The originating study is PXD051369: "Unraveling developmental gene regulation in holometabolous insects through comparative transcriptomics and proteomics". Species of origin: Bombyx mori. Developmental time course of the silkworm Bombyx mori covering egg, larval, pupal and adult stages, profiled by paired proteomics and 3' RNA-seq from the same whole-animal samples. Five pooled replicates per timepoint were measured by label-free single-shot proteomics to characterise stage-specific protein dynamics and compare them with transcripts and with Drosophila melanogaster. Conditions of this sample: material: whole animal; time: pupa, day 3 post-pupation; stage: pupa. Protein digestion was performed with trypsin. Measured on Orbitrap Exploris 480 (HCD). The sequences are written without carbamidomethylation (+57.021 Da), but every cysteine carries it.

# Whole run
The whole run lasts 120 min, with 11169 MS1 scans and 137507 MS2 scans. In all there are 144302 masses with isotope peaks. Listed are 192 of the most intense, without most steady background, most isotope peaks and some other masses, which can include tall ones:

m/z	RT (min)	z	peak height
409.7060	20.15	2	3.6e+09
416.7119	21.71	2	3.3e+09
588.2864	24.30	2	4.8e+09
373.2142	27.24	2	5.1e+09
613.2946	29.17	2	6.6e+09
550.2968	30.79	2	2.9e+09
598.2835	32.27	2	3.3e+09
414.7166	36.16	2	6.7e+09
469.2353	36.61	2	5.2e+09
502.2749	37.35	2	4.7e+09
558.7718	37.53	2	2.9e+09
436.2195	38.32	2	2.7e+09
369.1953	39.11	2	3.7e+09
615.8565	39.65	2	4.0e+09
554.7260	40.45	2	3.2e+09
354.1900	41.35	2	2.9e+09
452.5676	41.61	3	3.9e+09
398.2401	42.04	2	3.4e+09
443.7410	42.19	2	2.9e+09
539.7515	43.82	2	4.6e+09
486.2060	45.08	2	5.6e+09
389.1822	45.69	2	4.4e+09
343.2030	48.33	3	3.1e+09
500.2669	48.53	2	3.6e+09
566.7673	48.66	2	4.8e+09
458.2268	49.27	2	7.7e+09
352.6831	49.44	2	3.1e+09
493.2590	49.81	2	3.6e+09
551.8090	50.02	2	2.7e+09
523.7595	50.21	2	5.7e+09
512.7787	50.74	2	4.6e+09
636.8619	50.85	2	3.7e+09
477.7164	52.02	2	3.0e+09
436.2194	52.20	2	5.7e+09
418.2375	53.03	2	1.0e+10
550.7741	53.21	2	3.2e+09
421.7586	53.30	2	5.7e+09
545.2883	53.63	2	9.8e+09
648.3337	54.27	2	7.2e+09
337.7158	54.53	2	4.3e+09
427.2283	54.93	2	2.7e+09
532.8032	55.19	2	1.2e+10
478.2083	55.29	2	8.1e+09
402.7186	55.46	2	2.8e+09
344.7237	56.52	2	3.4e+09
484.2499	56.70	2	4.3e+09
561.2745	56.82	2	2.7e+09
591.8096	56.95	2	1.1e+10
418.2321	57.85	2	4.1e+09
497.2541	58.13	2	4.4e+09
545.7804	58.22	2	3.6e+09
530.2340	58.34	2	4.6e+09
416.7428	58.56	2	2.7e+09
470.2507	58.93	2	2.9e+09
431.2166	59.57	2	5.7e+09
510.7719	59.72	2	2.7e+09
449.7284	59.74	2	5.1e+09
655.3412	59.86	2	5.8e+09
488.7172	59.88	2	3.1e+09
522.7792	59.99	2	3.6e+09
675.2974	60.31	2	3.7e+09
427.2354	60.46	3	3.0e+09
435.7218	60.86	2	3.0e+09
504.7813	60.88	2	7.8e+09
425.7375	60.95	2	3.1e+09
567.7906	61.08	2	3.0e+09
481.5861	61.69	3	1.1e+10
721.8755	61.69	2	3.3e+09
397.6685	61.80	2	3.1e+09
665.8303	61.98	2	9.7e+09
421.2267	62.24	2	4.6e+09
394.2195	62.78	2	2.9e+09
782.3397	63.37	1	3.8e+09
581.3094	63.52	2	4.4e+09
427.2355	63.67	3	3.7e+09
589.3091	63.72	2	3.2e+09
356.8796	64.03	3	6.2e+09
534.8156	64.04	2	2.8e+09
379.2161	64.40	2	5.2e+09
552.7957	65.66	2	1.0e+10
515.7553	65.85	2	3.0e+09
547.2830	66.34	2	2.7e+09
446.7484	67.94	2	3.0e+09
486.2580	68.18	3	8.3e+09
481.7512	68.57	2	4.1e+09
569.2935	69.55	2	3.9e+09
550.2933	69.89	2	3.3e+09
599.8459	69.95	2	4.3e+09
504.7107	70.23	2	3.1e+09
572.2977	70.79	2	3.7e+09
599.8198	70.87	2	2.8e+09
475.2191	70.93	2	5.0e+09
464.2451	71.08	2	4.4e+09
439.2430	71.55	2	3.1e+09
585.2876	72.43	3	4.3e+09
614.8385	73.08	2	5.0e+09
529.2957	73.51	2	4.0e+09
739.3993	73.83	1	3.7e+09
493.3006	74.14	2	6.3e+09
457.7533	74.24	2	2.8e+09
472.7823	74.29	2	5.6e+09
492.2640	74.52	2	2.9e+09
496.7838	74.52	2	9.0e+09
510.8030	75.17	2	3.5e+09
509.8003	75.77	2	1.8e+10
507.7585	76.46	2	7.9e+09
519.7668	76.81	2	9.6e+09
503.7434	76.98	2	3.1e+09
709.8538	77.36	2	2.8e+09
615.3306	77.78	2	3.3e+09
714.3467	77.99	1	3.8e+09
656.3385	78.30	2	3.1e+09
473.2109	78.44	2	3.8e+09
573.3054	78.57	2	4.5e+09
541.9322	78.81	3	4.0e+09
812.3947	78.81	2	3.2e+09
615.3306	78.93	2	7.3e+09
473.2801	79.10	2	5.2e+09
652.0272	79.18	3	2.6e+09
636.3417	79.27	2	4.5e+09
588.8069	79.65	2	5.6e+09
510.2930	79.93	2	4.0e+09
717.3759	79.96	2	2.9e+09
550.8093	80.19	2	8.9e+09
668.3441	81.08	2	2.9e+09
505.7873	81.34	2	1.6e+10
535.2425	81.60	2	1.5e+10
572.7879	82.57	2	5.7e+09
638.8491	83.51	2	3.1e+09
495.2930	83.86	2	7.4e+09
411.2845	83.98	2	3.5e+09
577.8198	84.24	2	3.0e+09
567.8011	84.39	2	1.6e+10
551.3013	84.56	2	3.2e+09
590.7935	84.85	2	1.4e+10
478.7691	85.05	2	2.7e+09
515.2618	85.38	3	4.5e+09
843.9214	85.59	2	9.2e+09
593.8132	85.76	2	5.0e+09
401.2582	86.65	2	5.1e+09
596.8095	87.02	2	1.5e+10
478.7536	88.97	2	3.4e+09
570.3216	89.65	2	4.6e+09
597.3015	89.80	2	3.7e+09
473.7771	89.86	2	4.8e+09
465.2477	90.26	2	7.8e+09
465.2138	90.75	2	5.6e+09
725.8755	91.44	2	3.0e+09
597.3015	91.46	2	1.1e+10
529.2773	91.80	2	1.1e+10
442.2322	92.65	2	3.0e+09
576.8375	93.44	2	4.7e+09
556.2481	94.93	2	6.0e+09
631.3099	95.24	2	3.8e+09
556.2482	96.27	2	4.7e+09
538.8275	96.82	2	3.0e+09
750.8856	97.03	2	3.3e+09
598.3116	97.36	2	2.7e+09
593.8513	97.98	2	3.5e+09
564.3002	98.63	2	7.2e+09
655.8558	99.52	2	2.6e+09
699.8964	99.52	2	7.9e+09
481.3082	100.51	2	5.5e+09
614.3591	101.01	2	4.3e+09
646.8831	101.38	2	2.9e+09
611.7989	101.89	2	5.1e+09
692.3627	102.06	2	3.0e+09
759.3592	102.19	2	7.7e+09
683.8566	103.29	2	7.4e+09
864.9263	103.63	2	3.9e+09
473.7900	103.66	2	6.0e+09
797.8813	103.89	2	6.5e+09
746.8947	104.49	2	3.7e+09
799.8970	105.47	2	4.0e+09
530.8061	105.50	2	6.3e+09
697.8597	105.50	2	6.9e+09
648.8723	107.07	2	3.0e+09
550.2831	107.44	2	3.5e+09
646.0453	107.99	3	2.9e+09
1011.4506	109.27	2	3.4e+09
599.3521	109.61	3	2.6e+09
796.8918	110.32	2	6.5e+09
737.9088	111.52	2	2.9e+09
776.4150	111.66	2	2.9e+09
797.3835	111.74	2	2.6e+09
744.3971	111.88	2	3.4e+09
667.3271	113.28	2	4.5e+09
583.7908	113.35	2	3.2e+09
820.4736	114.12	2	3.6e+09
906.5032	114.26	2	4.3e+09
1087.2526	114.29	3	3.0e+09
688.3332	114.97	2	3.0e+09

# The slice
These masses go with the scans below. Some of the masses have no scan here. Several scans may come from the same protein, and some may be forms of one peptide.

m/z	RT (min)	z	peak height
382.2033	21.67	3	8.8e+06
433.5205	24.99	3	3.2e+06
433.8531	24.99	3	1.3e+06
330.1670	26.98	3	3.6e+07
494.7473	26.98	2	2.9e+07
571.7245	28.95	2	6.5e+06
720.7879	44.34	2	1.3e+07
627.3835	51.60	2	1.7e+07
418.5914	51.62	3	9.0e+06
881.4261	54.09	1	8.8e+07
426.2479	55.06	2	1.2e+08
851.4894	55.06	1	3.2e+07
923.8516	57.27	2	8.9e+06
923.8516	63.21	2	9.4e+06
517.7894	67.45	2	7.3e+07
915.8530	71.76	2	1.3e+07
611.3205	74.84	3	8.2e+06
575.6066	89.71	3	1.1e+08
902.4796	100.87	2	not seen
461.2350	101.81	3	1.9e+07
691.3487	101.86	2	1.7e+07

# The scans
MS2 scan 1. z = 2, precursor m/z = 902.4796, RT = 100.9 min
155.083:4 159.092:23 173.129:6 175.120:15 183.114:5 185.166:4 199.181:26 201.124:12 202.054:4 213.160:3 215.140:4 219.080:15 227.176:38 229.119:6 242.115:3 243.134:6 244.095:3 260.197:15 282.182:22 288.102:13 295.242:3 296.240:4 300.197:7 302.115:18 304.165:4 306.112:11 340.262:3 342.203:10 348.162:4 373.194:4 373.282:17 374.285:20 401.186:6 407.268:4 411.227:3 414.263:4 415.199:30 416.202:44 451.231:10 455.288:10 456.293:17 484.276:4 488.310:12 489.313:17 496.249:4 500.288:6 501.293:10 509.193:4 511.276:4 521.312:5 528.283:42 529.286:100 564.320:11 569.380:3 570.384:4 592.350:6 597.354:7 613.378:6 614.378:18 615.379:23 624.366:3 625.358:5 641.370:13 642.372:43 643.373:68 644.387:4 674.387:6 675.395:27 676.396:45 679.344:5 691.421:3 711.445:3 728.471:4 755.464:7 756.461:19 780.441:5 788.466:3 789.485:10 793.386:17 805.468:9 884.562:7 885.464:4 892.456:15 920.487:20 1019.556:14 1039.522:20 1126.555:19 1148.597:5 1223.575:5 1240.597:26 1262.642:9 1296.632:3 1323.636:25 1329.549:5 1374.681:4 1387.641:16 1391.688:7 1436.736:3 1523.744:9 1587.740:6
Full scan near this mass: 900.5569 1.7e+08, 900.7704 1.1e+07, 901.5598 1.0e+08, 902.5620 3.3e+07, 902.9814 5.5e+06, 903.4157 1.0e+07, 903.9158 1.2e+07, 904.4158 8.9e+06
Possible peptides:
1. LSVLENEVN[Deamidated]NVANFIK [more likely than not, 80%]
2. LSVLENEVNN[Deamidated]VANFIK [less likely, 10%]
Marked peaks under the best match: a2+ = 173.129 | b2-H2O+ = 183.114 | b2+ = 201.124 | y2+ = 260.197 | b3-H2O+ = 282.182 | b3+ = 300.197 | y3+ = 407.268 | y4+ = 521.312 | y5+ = 592.350 | y6-NH3+ = 674.387 | y6+ = 691.421 | y7+ = 805.468 | y8+ = 920.487 | y9+ = 1019.556 | y10+ = 1148.597 | y11+ = 1262.642 | y12+ = 1391.688

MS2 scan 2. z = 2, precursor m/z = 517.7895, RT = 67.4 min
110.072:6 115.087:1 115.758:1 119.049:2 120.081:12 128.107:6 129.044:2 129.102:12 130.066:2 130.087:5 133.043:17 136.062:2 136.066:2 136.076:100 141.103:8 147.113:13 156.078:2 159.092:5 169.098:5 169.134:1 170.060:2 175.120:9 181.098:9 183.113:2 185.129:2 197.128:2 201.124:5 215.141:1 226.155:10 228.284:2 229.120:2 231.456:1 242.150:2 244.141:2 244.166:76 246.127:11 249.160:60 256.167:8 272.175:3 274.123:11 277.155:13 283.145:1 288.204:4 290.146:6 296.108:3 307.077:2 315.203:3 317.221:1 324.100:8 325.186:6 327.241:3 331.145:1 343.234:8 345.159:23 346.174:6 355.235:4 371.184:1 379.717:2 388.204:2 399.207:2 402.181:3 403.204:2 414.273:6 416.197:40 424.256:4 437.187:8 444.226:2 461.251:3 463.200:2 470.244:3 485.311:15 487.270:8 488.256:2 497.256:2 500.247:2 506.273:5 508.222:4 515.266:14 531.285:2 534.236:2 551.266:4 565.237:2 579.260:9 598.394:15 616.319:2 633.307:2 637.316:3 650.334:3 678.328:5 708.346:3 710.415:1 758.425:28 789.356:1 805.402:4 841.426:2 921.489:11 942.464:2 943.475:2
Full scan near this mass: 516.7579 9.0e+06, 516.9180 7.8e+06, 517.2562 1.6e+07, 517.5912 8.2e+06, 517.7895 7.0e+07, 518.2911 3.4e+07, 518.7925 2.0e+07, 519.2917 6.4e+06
Possible peptides:
1. IYCLAAVPK [almost certain, 99%]
Marked peaks: y1-H2O+ = 129.102 | y1-NH3+ = 130.087 | immonium C(cam) = 133.043 | immonium Y = 136.076 | y1+ = 147.113 | int(VP-CO) = 169.134 | int(LA) = 185.129 | int(VP) = 197.128 | y2-H2O+ = 226.155 | int(AAV) = 242.150 | y2+ = 244.166 | int(CL-CO) = 246.127 | a2+ = 249.160 | int(LAA) = 256.167 | int(CL) = 274.123 | b2+ = 277.155 | int(YC-CO) = 296.108 | int(YC) = 324.100 | y3+ = 343.234 | int(CLA) = 345.159 | int(LAAV) = 355.235 | y7++ = 379.717 | y4+ = 414.273 | int(CLAA) = 416.197 | b3+ = 437.187 | y8++ = 461.251 | y5+ = 485.311 | int(YCLA) = 508.222 | y6+ = 598.394 | y7+ = 758.425 | y8+ = 921.489

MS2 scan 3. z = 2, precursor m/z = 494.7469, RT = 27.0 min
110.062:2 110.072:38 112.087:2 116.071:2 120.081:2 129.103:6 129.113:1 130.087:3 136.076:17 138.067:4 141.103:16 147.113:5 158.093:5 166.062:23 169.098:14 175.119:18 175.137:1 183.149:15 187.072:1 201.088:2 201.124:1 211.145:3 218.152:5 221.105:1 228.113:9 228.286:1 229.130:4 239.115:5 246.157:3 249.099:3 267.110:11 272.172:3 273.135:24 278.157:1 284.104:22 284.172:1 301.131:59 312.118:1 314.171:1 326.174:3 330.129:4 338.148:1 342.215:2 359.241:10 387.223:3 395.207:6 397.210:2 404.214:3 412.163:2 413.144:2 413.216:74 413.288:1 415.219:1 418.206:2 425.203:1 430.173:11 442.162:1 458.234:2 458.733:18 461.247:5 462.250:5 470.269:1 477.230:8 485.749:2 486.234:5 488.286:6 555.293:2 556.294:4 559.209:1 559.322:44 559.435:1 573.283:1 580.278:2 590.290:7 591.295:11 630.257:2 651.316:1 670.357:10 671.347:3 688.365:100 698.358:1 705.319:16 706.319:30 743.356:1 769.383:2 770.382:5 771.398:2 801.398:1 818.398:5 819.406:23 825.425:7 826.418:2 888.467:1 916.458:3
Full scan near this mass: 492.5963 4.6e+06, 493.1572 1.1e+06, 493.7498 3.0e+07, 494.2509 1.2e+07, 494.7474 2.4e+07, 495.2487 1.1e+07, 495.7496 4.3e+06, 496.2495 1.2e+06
Possible peptides:
1. YHEAEIAR [almost certain, 99%]
Marked peaks: immonium H = 110.072 | immonium R-NH3 = 112.087 | immonium R = 129.113 | immonium Y = 136.076 | y1-NH3+ = 158.093 | y1+ = 175.119 | int(EA) = 201.088 | y2-NH3+ = 229.130 | int(HE-CO) = 239.115 | y2+ = 246.157 | int(HE-H2O) = 249.099 | int(HE) = 267.110 | a2+ = 273.135 | b2+ = 301.131 | int(EAE-H2O) = 312.118 | int(AEI) = 314.171 | int(EAE) = 330.129 | int(HEA) = 338.148 | y3-NH3+ = 342.215 | y3+ = 359.241 | y7-H2O++ = 404.214 | b3-H2O+ = 412.163 | y7++ = 413.216 | b3+ = 430.173 | y4-H2O+ = 470.269 | precursor-NH3++ = 486.234 | y4+ = 488.286 | y5+ = 559.322 | b5+ = 630.257 | y6-H2O+ = 670.357 | y6+ = 688.365 | y7+ = 825.425
Probably co-isolated: APIDEGTQR/2 at m/z 493.75, with b2+ = 169.098 | b4+ = 397.210 | y4+ = 461.247 | y5+ = 590.290 | y6+ = 705.319 | y7+ = 818.398

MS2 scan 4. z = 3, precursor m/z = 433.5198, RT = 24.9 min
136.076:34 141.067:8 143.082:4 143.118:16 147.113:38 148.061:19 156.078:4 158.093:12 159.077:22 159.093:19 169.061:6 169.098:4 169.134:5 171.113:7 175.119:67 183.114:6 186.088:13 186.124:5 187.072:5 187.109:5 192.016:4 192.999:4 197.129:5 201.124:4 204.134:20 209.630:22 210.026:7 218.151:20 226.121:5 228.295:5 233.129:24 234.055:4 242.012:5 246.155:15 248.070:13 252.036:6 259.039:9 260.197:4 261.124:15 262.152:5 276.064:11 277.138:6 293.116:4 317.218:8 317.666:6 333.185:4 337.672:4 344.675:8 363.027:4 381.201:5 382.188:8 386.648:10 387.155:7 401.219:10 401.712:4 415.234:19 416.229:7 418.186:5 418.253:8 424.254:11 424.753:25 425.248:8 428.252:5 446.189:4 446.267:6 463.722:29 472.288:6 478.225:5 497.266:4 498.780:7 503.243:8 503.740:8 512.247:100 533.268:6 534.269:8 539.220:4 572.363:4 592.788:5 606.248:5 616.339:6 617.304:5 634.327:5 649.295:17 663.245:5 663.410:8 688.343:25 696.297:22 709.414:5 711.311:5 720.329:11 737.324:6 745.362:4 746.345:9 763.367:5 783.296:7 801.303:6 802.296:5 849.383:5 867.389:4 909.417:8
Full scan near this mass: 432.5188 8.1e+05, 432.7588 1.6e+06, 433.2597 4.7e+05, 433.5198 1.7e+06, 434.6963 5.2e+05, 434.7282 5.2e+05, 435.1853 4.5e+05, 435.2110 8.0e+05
Possible peptides:
1. DCPYETDSRR [almost certain, 99%]
Marked peaks: immonium Y = 136.076 | y1-NH3+ = 158.093 | y1+ = 175.119 | y3++ = 209.630 | a2+ = 248.070 | b2+ = 276.064 | y5++ = 317.666 | y6++ = 382.188 | y3-NH3+ = 401.219 | y3+ = 418.253 | y7++ = 463.722 | y8-H2O++ = 503.243 | y8-NH3++ = 503.740 | y8++ = 512.247 | y5-NH3+ = 617.304 | y5+ = 634.327 | y6-H2O+ = 745.362 | y6-NH3+ = 746.345 | y6+ = 763.367 | y7-NH3+ = 909.417

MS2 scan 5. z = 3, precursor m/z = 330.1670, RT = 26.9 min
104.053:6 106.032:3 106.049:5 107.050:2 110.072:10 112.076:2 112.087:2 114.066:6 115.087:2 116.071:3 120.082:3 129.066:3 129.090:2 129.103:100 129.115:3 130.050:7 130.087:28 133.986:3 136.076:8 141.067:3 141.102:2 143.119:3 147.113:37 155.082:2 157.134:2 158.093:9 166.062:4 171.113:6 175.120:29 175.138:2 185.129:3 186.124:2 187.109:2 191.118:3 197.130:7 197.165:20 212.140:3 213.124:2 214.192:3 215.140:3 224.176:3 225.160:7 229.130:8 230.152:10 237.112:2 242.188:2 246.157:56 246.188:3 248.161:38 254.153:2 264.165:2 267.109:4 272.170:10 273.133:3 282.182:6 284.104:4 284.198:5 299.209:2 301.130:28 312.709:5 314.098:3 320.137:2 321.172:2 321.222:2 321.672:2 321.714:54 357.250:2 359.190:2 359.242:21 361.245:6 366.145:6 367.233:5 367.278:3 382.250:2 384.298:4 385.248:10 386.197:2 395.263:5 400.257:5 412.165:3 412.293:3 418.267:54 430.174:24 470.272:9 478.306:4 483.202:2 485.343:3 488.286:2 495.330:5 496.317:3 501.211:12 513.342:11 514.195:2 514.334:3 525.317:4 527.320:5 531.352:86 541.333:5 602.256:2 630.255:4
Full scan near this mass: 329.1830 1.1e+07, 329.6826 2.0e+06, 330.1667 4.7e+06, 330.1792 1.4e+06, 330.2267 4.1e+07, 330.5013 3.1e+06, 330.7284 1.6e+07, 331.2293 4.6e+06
The same neutral mass as scan 3, in a different charge state and at about the same time. Recurring here: scan 3's b2+, b3+, b5+, y1+, y2+, y3+ and y4+.
Possible peptides:
1. YHEAEIAR [almost certain, 99%]
Marked peaks: immonium H = 110.072 | immonium R-NH3 = 112.087 | immonium R = 129.115 | immonium Y = 136.076 | y1-NH3+ = 158.093 | y1+ = 175.120 | y2-NH3+ = 229.130 | y2+ = 246.157 | a2+ = 273.133 | b2+ = 301.130 | y3+ = 359.242 | b3-H2O+ = 412.165 | b3+ = 430.174 | y4-H2O+ = 470.272 | b4-H2O+ = 483.202 | y4+ = 488.286 | b4+ = 501.211 | a5+ = 602.256 | b5+ = 630.255

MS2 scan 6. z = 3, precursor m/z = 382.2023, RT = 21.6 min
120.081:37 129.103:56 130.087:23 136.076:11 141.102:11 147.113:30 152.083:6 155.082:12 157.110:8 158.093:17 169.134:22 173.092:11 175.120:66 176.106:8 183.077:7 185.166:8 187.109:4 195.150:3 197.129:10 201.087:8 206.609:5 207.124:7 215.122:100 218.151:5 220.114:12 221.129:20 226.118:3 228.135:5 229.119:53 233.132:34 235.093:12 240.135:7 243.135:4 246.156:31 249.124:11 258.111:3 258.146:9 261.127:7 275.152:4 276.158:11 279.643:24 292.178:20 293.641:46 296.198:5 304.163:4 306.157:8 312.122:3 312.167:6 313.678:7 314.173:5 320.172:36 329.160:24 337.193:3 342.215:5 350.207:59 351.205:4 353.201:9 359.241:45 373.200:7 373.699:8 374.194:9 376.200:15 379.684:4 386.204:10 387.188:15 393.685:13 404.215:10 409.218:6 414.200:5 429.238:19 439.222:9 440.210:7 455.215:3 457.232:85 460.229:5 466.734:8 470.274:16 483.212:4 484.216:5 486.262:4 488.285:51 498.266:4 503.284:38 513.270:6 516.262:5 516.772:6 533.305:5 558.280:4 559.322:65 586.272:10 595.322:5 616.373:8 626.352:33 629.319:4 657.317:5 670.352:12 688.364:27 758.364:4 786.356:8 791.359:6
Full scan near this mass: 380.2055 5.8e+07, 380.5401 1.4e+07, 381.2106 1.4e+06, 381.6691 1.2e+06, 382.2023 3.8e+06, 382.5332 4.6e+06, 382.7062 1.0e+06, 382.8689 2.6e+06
Compared with scan 3, the neutral mass is about 156.11 Da heavier. Recurring here: scan 3's y1+, y2+, y3+, y4+, y5+ and y6+. Moved by the same mass: that scan's b2+ to 457.232 (b3+ here), b3+ to 586.272 (b4+ here), b5+ to 786.356 (b6+ here).
Possible peptides:
1. RYHEAEIAR [almost certain, 99%]
Marked peaks: immonium Y = 136.076 | y1-H2O+ = 157.110 | y1-NH3+ = 158.093 | int(EA-CO) = 173.092 | y1+ = 175.120 | int(EA-H2O) = 183.077 | int(EA) = 201.087 | b3-H2O++ = 220.114 | b3++ = 229.119 | int(EI) = 243.135 | y2+ = 246.156 | a2+ = 292.178 | b4++ = 293.641 | int(AEI) = 314.173 | b2+ = 320.172 | b5++ = 329.160 | y3-NH3+ = 342.215 | y3+ = 359.241 | precursor-H2O+++ = 376.200 | b6++ = 393.685 | y7-H2O++ = 404.215 | a3+ = 429.238 | b3-H2O+ = 439.222 | b3-NH3+ = 440.210 | b3+ = 457.232 | y4-H2O+ = 470.274 | y4+ = 488.285 | a4+ = 558.280 | y5+ = 559.322 | b4+ = 586.272 | a5+ = 629.319 | b5+ = 657.317 | y6-H2O+ = 670.352 | y6+ = 688.364 | a6+ = 758.364 | b6+ = 786.356

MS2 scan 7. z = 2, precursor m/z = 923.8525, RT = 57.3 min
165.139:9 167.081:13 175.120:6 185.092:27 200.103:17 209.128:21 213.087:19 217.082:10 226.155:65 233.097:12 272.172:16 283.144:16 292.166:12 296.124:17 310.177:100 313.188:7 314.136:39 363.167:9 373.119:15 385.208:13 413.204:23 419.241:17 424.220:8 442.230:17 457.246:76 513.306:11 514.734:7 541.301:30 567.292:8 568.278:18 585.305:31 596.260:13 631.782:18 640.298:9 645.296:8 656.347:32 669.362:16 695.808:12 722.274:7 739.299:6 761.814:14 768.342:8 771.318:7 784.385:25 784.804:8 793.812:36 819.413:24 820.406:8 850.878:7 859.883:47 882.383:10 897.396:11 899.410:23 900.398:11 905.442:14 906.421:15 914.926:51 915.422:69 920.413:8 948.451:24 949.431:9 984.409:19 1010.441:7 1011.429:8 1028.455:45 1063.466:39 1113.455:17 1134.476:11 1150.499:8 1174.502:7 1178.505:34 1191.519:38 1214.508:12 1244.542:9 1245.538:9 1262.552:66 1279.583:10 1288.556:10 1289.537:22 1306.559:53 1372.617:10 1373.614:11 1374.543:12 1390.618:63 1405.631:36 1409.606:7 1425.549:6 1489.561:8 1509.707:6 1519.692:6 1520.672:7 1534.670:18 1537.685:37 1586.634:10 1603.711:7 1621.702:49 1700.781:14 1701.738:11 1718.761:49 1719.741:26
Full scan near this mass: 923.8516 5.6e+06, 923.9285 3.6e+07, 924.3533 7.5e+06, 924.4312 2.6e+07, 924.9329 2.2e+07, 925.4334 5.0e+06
Possible peptides:
1. EMPDCTESEM[Oxidation]SDFPR [highly likely, 90%]
Marked peaks: y1+ = 175.120 | a2+ = 233.097 | y2+ = 272.172 | y3+ = 419.241 | y13-CH4SO++ = 761.814 | y6+ = 768.342 | y13-H2O++ = 784.804 | y13++ = 793.812 | y8-CH4SO+ = 920.413 | y8+ = 984.409 | y9+ = 1113.455 | y10-CH4SO+ = 1150.499 | y10+ = 1214.508 | y11+ = 1374.543 | y12+ = 1489.561 | y13+ = 1586.634
Probably co-isolated: KPSEVQDDEYAQFYK/2 at m/z 923.93, with b2+ = 226.155 | y2+ = 310.177 | b3+ = 313.188 | b4+ = 442.230 | y3+ = 457.246 | b5+ = 541.301 | y4+ = 585.305 | y5+ = 656.347 | b6+ = 669.362 | b7+ = 784.385 | b8+ = 899.410 | y7+ = 948.451 | b9+ = 1028.455 | y9+ = 1178.505 | b10+ = 1191.519 | b11+ = 1262.552 | y10+ = 1306.559 | b12+ = 1390.618 | y11+ = 1405.631 | y12+ = 1534.670 | b13+ = 1537.685 | y13+ = 1621.702 | y14+ = 1718.761

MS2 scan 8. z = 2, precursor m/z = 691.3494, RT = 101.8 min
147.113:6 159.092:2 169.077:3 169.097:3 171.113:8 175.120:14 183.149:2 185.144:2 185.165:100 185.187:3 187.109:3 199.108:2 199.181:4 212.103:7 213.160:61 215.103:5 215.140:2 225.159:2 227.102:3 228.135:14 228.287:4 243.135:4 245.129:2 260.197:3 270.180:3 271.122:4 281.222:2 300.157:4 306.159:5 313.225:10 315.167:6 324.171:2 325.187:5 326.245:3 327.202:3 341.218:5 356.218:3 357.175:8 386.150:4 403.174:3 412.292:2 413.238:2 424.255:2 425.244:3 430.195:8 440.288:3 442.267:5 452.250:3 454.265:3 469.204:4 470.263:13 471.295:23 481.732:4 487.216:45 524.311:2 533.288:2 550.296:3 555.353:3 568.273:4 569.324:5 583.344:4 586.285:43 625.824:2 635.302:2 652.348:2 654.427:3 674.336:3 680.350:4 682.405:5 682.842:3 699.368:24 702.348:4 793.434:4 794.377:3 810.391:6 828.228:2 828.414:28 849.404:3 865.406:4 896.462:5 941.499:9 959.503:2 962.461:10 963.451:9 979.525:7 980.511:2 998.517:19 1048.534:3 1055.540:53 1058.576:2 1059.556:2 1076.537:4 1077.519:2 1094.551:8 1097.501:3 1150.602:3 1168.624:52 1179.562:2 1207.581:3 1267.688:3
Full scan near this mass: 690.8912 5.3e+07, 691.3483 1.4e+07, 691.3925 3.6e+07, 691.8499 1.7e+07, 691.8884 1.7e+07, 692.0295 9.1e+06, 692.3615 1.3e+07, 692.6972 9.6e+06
Possible peptides:
1. MRDWLFNIMR [highly likely, 90%]
Marked peaks: immonium W = 159.092 | y1+ = 175.120 | b2-NH3+ = 271.122 | y2+ = 306.159 | b3-NH3+ = 386.150 | b3+ = 403.174 | y4+ = 533.288 | y9++ = 625.824 | y5+ = 680.350 | precursor-NH3++ = 682.842 | b5+ = 702.348 | y6+ = 793.434 | b6+ = 849.404 | b7+ = 963.451 | y7+ = 979.525 | b8+ = 1076.537 | y8-NH3+ = 1077.519 | y8+ = 1094.551 | b9+ = 1207.581
Probably co-isolated: ILEDKELSLAPAEDLFDR/3 at m/z 692.03, with b3+ = 356.218 | y4+ = 550.296 | y7+ = 865.406 | y8+ = 962.461

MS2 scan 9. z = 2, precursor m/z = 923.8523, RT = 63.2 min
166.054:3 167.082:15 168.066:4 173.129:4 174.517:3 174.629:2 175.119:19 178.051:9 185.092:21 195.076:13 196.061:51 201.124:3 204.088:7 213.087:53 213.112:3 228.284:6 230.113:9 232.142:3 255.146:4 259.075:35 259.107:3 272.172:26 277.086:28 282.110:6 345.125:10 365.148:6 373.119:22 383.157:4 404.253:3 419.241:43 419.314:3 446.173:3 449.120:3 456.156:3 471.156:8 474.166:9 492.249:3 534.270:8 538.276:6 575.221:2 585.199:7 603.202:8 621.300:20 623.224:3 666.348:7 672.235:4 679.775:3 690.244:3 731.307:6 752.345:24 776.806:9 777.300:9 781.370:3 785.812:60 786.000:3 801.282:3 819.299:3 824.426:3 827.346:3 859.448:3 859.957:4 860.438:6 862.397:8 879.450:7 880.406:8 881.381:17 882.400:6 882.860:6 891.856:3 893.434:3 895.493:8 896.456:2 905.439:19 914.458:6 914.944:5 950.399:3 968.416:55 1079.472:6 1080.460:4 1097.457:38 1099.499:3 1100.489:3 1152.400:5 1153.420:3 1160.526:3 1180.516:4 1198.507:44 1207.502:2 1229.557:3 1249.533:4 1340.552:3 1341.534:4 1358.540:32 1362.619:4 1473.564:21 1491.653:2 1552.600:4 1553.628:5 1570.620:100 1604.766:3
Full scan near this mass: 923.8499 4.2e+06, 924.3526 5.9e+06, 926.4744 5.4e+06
The same precursor as scan 7, but 6 min later. A modification may sit on another residue here, which would move the fragments between the two sites. The peaks in common include scan 7's y1+, y2+ and y3+.
Possible peptides:
1. EM[Oxidation]PDCTESEMSDFPR [almost certain, 99%]
Marked peaks: y1+ = 175.119 | b2-CH4SO+ = 213.087 | y2-NH3+ = 255.146 | b2-H2O+ = 259.075 | y2+ = 272.172 | b2+ = 277.086 | int(PDC) = 373.119 | y3+ = 419.241 | b4-H2O+ = 471.156 | int(PDCT) = 474.166 | y4+ = 534.270 | b5-CH4SO+ = 585.199 | y5+ = 621.300 | y11++ = 679.775 | int(PDCTES) = 690.244 | y6+ = 752.345 | y13-H2O++ = 776.806 | y13-NH3++ = 777.300 | y13++ = 785.812 | y7+ = 881.381 | precursor-CH4SO++ = 891.856 | y8-H2O+ = 950.399 | y8+ = 968.416 | y9+ = 1097.457 | y10+ = 1198.507 | y11+ = 1358.540 | y12+ = 1473.564 | y13-H2O+ = 1552.600 | y13+ = 1570.620

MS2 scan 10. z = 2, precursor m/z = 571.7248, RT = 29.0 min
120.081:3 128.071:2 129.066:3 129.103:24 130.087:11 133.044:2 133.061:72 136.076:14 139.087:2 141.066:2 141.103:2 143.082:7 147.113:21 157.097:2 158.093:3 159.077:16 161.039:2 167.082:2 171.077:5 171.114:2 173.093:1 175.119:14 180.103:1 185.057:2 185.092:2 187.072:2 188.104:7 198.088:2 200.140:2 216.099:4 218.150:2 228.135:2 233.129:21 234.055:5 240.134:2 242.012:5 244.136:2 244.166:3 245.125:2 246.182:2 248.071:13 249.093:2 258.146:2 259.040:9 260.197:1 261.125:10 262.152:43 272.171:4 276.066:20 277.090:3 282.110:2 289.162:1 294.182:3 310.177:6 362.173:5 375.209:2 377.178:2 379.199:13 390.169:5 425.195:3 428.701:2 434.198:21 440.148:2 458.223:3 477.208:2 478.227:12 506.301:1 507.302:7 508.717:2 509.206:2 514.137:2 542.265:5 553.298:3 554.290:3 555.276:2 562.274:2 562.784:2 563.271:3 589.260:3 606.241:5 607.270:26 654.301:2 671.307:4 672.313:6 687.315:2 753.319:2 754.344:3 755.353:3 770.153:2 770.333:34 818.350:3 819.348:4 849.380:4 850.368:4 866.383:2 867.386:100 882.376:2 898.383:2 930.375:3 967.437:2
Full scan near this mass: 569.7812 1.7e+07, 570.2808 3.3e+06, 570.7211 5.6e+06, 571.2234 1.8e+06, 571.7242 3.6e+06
Relative to scan 4, the neutral mass is about 156.10 Da lighter. The peaks in common include scan 4's b2+ and y1+. Moved by the same mass, divided by the ion's charge: scan 4's y3+ to 262.152 (y2+ here), y5+ to 478.227 (y4+ here), y6+ to 607.270 (y5+ here), y8++ to 434.198 (y7++ here).
Possible peptides:
1. DCPYETDSR [almost certain, 99%]
Marked peaks: immonium C(cam) = 133.044 | immonium Y = 136.076 | y1-NH3+ = 158.093 | y1+ = 175.119 | int(PY-CO) = 233.129 | y2-NH3+ = 245.125 | a2+ = 248.071 | int(PY) = 261.125 | y2+ = 262.152 | b2+ = 276.066 | y3+ = 377.178 | int(PYE) = 390.169 | y7-H2O++ = 425.195 | y7++ = 434.198 | y4+ = 478.227 | y5-H2O+ = 589.260 | int(PYETD) = 606.241 | y5+ = 607.270 | y6+ = 770.333 | y7-H2O+ = 849.380 | y7-NH3+ = 850.368 | y7+ = 867.386

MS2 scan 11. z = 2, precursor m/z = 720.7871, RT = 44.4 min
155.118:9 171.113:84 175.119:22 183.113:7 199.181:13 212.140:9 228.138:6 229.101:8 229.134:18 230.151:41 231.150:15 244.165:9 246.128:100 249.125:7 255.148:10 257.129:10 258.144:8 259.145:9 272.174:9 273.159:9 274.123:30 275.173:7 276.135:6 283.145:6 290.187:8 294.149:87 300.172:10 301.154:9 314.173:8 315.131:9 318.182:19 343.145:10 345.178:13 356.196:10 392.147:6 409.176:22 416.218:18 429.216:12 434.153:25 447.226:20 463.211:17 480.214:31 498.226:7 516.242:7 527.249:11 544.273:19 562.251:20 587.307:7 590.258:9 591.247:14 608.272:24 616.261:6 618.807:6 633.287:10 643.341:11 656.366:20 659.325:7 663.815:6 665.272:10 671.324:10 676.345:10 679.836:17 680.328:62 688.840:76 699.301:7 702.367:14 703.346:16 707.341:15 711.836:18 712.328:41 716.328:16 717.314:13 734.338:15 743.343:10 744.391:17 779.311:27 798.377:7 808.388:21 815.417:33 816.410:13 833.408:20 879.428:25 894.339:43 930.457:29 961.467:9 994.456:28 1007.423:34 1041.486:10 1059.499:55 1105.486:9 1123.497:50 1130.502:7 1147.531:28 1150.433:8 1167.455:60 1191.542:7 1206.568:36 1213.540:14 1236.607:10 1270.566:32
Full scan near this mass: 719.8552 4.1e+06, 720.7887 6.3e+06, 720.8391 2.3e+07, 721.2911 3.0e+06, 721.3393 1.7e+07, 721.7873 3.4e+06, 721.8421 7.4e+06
Possible peptides:
1. CLCLDNSDQCR [almost certain, 99%]
Marked peaks: y1+ = 175.119 | a2+ = 246.128 | b2+ = 274.123 | b3+ = 434.153 | y3+ = 463.211 | y5+ = 665.272 | y6+ = 779.311 | y7+ = 894.339 | y8+ = 1007.423 | y9-NH3+ = 1150.433 | y9+ = 1167.455

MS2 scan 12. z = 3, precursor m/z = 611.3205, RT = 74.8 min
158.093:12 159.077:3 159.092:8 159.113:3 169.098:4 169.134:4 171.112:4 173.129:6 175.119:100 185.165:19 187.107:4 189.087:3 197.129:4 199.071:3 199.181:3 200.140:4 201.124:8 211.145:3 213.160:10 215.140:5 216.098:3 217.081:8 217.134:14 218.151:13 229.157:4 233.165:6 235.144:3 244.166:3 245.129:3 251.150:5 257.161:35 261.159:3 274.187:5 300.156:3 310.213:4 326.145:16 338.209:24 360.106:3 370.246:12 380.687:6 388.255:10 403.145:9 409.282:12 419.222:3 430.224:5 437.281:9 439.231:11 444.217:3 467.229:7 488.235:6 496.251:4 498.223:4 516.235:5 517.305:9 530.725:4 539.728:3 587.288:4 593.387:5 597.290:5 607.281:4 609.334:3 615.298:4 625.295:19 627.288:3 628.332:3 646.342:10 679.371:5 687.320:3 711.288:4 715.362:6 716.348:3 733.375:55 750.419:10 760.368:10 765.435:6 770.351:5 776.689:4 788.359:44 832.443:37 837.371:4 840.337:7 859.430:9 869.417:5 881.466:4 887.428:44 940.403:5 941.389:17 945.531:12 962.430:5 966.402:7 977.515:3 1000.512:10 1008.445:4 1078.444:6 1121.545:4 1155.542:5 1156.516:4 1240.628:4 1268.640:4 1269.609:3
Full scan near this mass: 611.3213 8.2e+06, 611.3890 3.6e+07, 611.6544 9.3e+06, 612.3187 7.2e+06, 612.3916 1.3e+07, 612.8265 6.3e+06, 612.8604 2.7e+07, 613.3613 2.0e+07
Possible peptides:
1. TSHIGEYVIVSEEGIAK [almost certain, 99%]
Marked peaks: b2+ = 189.087 | y2-H2O+ = 200.140 | y2-NH3+ = 201.124 | y2+ = 218.151 | int(IGE) = 300.156 | b3+ = 326.145 | y4-H2O+ = 370.246 | y4+ = 388.255 | int(SEEG) = 403.145 | b4+ = 439.231 | b8++ = 444.217 | b5+ = 496.251 | y5+ = 517.305 | b6-H2O+ = 607.281 | b6+ = 625.295 | y6-H2O+ = 628.332 | y6+ = 646.342 | y7-H2O+ = 715.362 | y7-NH3+ = 716.348 | y7+ = 733.375 | a7+ = 760.368 | b7-H2O+ = 770.351 | b7+ = 788.359 | y8+ = 832.443 | a8+ = 859.430 | b8-H2O+ = 869.417 | b8+ = 887.428 | y9+ = 945.531 | b9+ = 1000.512

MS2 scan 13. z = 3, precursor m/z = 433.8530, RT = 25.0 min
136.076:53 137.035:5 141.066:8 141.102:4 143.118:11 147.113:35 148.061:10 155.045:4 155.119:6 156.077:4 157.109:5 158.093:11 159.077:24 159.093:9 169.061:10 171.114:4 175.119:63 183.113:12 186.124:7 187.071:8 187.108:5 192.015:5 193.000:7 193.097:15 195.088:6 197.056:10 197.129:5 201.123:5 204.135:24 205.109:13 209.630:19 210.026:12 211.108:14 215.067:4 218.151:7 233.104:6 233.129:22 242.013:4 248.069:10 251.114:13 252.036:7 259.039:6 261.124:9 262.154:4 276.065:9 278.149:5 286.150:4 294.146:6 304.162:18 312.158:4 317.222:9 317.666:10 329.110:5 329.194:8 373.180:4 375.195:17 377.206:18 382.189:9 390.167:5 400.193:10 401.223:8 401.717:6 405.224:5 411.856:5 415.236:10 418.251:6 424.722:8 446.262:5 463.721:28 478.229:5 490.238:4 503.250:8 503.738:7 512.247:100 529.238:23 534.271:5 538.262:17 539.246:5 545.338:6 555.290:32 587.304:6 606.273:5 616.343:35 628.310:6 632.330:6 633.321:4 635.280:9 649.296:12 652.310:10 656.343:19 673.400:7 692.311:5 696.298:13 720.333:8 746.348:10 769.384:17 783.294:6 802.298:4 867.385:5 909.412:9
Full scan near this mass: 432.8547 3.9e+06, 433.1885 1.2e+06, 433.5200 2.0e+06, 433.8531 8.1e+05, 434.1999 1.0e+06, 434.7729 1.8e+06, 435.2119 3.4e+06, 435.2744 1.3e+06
Possible peptides:
1. DCPYETDSRR selected as M+1 [almost certain, 99%]
Marked peaks: immonium Y = 136.076 | y1-H2O+ = 157.109 | y1-NH3+ = 158.093 | y1+ = 175.119 | y3++ = 209.630 | a2+ = 248.069 | b2+ = 276.065 | y5++ = 317.666 | y6-H2O++ = 373.180 | y6++ = 382.189 | int(PYE) = 390.167 | y3-NH3+ = 401.223 | y3+ = 418.251 | y7++ = 463.721 | y8-NH3++ = 503.738 | y8++ = 512.247 | y6-NH3+ = 746.348 | y7-NH3+ = 909.412

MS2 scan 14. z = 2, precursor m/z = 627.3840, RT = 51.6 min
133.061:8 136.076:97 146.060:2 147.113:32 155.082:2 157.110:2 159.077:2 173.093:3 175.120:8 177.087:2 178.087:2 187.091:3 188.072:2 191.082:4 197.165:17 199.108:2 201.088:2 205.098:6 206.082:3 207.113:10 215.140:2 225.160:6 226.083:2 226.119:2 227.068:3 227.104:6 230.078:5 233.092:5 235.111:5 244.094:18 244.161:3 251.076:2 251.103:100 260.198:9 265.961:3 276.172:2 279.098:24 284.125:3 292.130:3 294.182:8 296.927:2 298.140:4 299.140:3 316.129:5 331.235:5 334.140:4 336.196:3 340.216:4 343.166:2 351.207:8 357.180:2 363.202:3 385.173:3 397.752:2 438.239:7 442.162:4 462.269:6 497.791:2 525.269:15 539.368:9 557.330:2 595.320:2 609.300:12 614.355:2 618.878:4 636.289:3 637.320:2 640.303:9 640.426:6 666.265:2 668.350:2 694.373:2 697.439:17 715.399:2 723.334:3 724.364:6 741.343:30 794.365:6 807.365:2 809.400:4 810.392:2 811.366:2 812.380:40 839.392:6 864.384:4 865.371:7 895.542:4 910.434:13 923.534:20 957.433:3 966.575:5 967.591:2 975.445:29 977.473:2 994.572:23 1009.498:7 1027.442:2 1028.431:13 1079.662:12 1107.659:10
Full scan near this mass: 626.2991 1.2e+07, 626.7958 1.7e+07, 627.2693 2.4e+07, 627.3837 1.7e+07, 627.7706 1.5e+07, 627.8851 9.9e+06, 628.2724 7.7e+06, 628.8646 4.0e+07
Possible peptides:
1. RIVAVTGPEAIK [almost certain, 99%]
Marked peaks: y1+ = 147.113 | y2+ = 260.198 | int(GPE) = 284.125 | int(PEA) = 298.140 | y3+ = 331.235 | b7-H2O++ = 340.216 | int(TGPE) = 385.173 | b8++ = 397.752 | b9++ = 462.269 | b10++ = 497.791 | b5+ = 539.368 | y5+ = 557.330 | y6+ = 614.355 | precursor-NH3++ = 618.878 | b7+ = 697.439 | y7+ = 715.399 | a9+ = 895.542 | b9+ = 923.534 | y10-H2O+ = 966.575 | b10+ = 994.572 | y11-H2O+ = 1079.662 | b11+ = 1107.659
Probably co-isolated: DYYATDSSGFK/2 at m/z 627.27, with b2+ = 279.098 | y2+ = 294.182 | y4+ = 438.239 | b3+ = 442.162 | y5+ = 525.269 | y7+ = 741.343 | y8+ = 812.380 | y9+ = 975.445

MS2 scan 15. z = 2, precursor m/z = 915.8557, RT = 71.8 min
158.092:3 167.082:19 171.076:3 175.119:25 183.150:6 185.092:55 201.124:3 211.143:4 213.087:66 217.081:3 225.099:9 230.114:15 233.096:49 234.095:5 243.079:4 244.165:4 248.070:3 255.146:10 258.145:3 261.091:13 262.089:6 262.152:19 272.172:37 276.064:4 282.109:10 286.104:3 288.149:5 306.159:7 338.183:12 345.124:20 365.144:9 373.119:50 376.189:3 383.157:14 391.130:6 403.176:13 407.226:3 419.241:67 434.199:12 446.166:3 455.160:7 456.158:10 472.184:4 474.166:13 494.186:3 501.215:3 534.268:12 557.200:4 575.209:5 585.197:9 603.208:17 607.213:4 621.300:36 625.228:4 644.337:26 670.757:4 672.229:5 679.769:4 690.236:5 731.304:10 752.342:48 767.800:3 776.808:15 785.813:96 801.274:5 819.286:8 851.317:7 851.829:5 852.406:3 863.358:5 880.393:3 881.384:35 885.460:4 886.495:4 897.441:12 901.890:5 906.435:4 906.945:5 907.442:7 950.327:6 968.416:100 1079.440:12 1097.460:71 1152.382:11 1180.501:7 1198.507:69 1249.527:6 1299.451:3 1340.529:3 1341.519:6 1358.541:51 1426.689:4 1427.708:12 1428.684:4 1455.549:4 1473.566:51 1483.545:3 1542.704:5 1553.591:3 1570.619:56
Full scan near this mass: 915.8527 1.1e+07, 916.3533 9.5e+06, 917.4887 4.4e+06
Against scan 9, the neutral mass is about 15.99 Da lighter. The peaks in common include scan 9's y8+, y9+, y10+, y11+, y11++, y12+, y13+ and y13++. Moved by the same mass: that scan's b2+ to 261.091.
Possible peptides:
1. EMPDCTESEMSDFPR [almost certain, 99%]
Marked peaks: y1-NH3+ = 158.092 | y1+ = 175.119 | int(PD-CO) = 185.092 | int(PD) = 213.087 | int(ES) = 217.081 | a2+ = 233.096 | b2-H2O+ = 243.079 | int(DC-CO) = 248.070 | y2-NH3+ = 255.146 | b2+ = 261.091 | int(CT) = 262.089 | y2+ = 272.172 | int(DC) = 276.064 | int(PDC) = 373.119 | int(CTE) = 391.130 | y3+ = 419.241 | b4-H2O+ = 455.160 | int(PDCT) = 474.166 | y4+ = 534.268 | int(PDCTE) = 603.208 | y5+ = 621.300 | y11++ = 679.769 | y6+ = 752.342 | y13-H2O++ = 776.808 | y13++ = 785.813 | y7+ = 881.384 | b8+ = 950.327 | y8+ = 968.416 | y9-H2O+ = 1079.440 | y9+ = 1097.460 | y10-H2O+ = 1180.501 | y10+ = 1198.507 | y11-H2O+ = 1340.529 | y11-NH3+ = 1341.519 | y11+ = 1358.541 | y12-H2O+ = 1455.549 | y12+ = 1473.566 | y13-NH3+ = 1553.591 | y13+ = 1570.619

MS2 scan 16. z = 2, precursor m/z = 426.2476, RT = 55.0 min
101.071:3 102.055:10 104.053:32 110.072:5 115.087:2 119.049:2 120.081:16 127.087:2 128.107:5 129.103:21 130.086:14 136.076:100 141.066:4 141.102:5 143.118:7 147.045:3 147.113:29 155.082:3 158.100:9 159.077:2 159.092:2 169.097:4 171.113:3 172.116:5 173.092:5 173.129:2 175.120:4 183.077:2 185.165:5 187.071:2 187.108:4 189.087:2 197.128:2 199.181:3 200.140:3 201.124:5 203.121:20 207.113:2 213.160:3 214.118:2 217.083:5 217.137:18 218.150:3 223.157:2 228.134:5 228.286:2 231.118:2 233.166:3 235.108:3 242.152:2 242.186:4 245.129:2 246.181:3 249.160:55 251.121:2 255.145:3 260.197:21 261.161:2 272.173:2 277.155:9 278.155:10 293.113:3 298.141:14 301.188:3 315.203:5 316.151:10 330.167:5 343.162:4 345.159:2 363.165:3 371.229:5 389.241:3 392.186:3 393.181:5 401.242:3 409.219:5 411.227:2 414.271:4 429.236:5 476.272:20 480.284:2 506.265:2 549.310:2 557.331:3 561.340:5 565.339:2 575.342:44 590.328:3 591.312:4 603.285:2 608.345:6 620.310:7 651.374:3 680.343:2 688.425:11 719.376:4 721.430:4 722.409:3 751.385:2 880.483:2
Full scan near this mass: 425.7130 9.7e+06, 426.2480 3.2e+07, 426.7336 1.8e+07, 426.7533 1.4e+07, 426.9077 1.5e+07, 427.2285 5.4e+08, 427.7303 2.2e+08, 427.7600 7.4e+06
Possible peptides:
1. YIVSELK [almost certain, 99%]
Marked peaks: immonium E = 102.055 | y1-H2O+ = 129.103 | y1-NH3+ = 130.086 | immonium Y = 136.076 | y1+ = 147.113 | int(VS-H2O) = 169.097 | int(IV-CO) = 185.165 | int(VS) = 187.108 | int(SE-CO) = 189.087 | int(IV) = 213.160 | int(SE) = 217.083 | y2-H2O+ = 242.186 | a2+ = 249.160 | y2+ = 260.197 | b2+ = 277.155 | int(VSE-H2O) = 298.141 | int(VSE) = 316.151 | int(SEL) = 330.167 | y3-H2O+ = 371.229 | y3+ = 389.241 | int(IVSE) = 429.236 | y4+ = 476.272 | y5-H2O+ = 557.331 | y5+ = 575.342 | y6+ = 688.425

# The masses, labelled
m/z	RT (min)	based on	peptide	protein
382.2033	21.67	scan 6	RYHEAEIAR	Secreted protein acidic and rich in cysteine (Q1HPY3)
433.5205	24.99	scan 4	DCPYETDSRR	Secreted protein acidic and rich in cysteine (Q1HPY3)
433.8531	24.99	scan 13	DCPYETDSRR selected as M+1	Secreted protein acidic and rich in cysteine (Q1HPY3)
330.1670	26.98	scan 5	YHEAEIAR	Secreted protein acidic and rich in cysteine (Q1HPY3)
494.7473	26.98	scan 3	YHEAEIAR	Secreted protein acidic and rich in cysteine (Q1HPY3)
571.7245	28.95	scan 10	DCPYETDSR	Secreted protein acidic and rich in cysteine (Q1HPY3)
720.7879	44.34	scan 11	CLCLDNSDQCR	Secreted protein acidic and rich in cysteine (Q1HPY3)
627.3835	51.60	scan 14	RIVAVTGPEAIK	Alanine--tRNA ligase, cytoplasmic (P21894)
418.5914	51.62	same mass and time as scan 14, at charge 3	RIVAVTGPEAIK	Alanine--tRNA ligase, cytoplasmic (P21894)
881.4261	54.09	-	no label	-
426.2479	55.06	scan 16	YIVSELK	Alanine--tRNA ligase, cytoplasmic (P21894)
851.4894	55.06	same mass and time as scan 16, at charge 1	YIVSELK	Alanine--tRNA ligase, cytoplasmic (P21894)
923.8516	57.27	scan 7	EMPDCTESEM[Oxidation]SDFPR	Secreted protein acidic and rich in cysteine (Q1HPY3)
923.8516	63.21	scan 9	EM[Oxidation]PDCTESEMSDFPR	Secreted protein acidic and rich in cysteine (Q1HPY3)
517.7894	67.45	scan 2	IYCLAAVPK	Alanine--tRNA ligase, cytoplasmic (P21894)
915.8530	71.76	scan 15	EMPDCTESEMSDFPR	Secreted protein acidic and rich in cysteine (Q1HPY3)
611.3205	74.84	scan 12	TSHIGEYVIVSEEGIAK	Alanine--tRNA ligase, cytoplasmic (P21894)
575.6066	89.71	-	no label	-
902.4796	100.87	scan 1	LSVLENEVN[Deamidated]NVANFIK (site uncertain)	Alanine--tRNA ligase, cytoplasmic (P21894)
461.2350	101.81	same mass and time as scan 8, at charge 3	MRDWLFNIMR	Secreted protein acidic and rich in cysteine (Q1HPY3)
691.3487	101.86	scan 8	MRDWLFNIMR	Secreted protein acidic and rich in cysteine (Q1HPY3)

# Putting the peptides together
- Scans 1, 2, 12, 14 and 16: 5 peptides of Alanine--tRNA ligase, cytoplasmic (P21894). These scans cover residues 732-748, 752-763, 768-783, 860-866 and 902-910 of its 967 residues.
- Scans 3, 4, 5, 6, 7, 8, 9, 10, 11, 13 and 15: 7 peptides of Secreted protein acidic and rich in cysteine (732958, Q1HPY3). These scans cover residues 65-73, 123-132, 153-163, 180-194 and 196-205 of its 317 residues.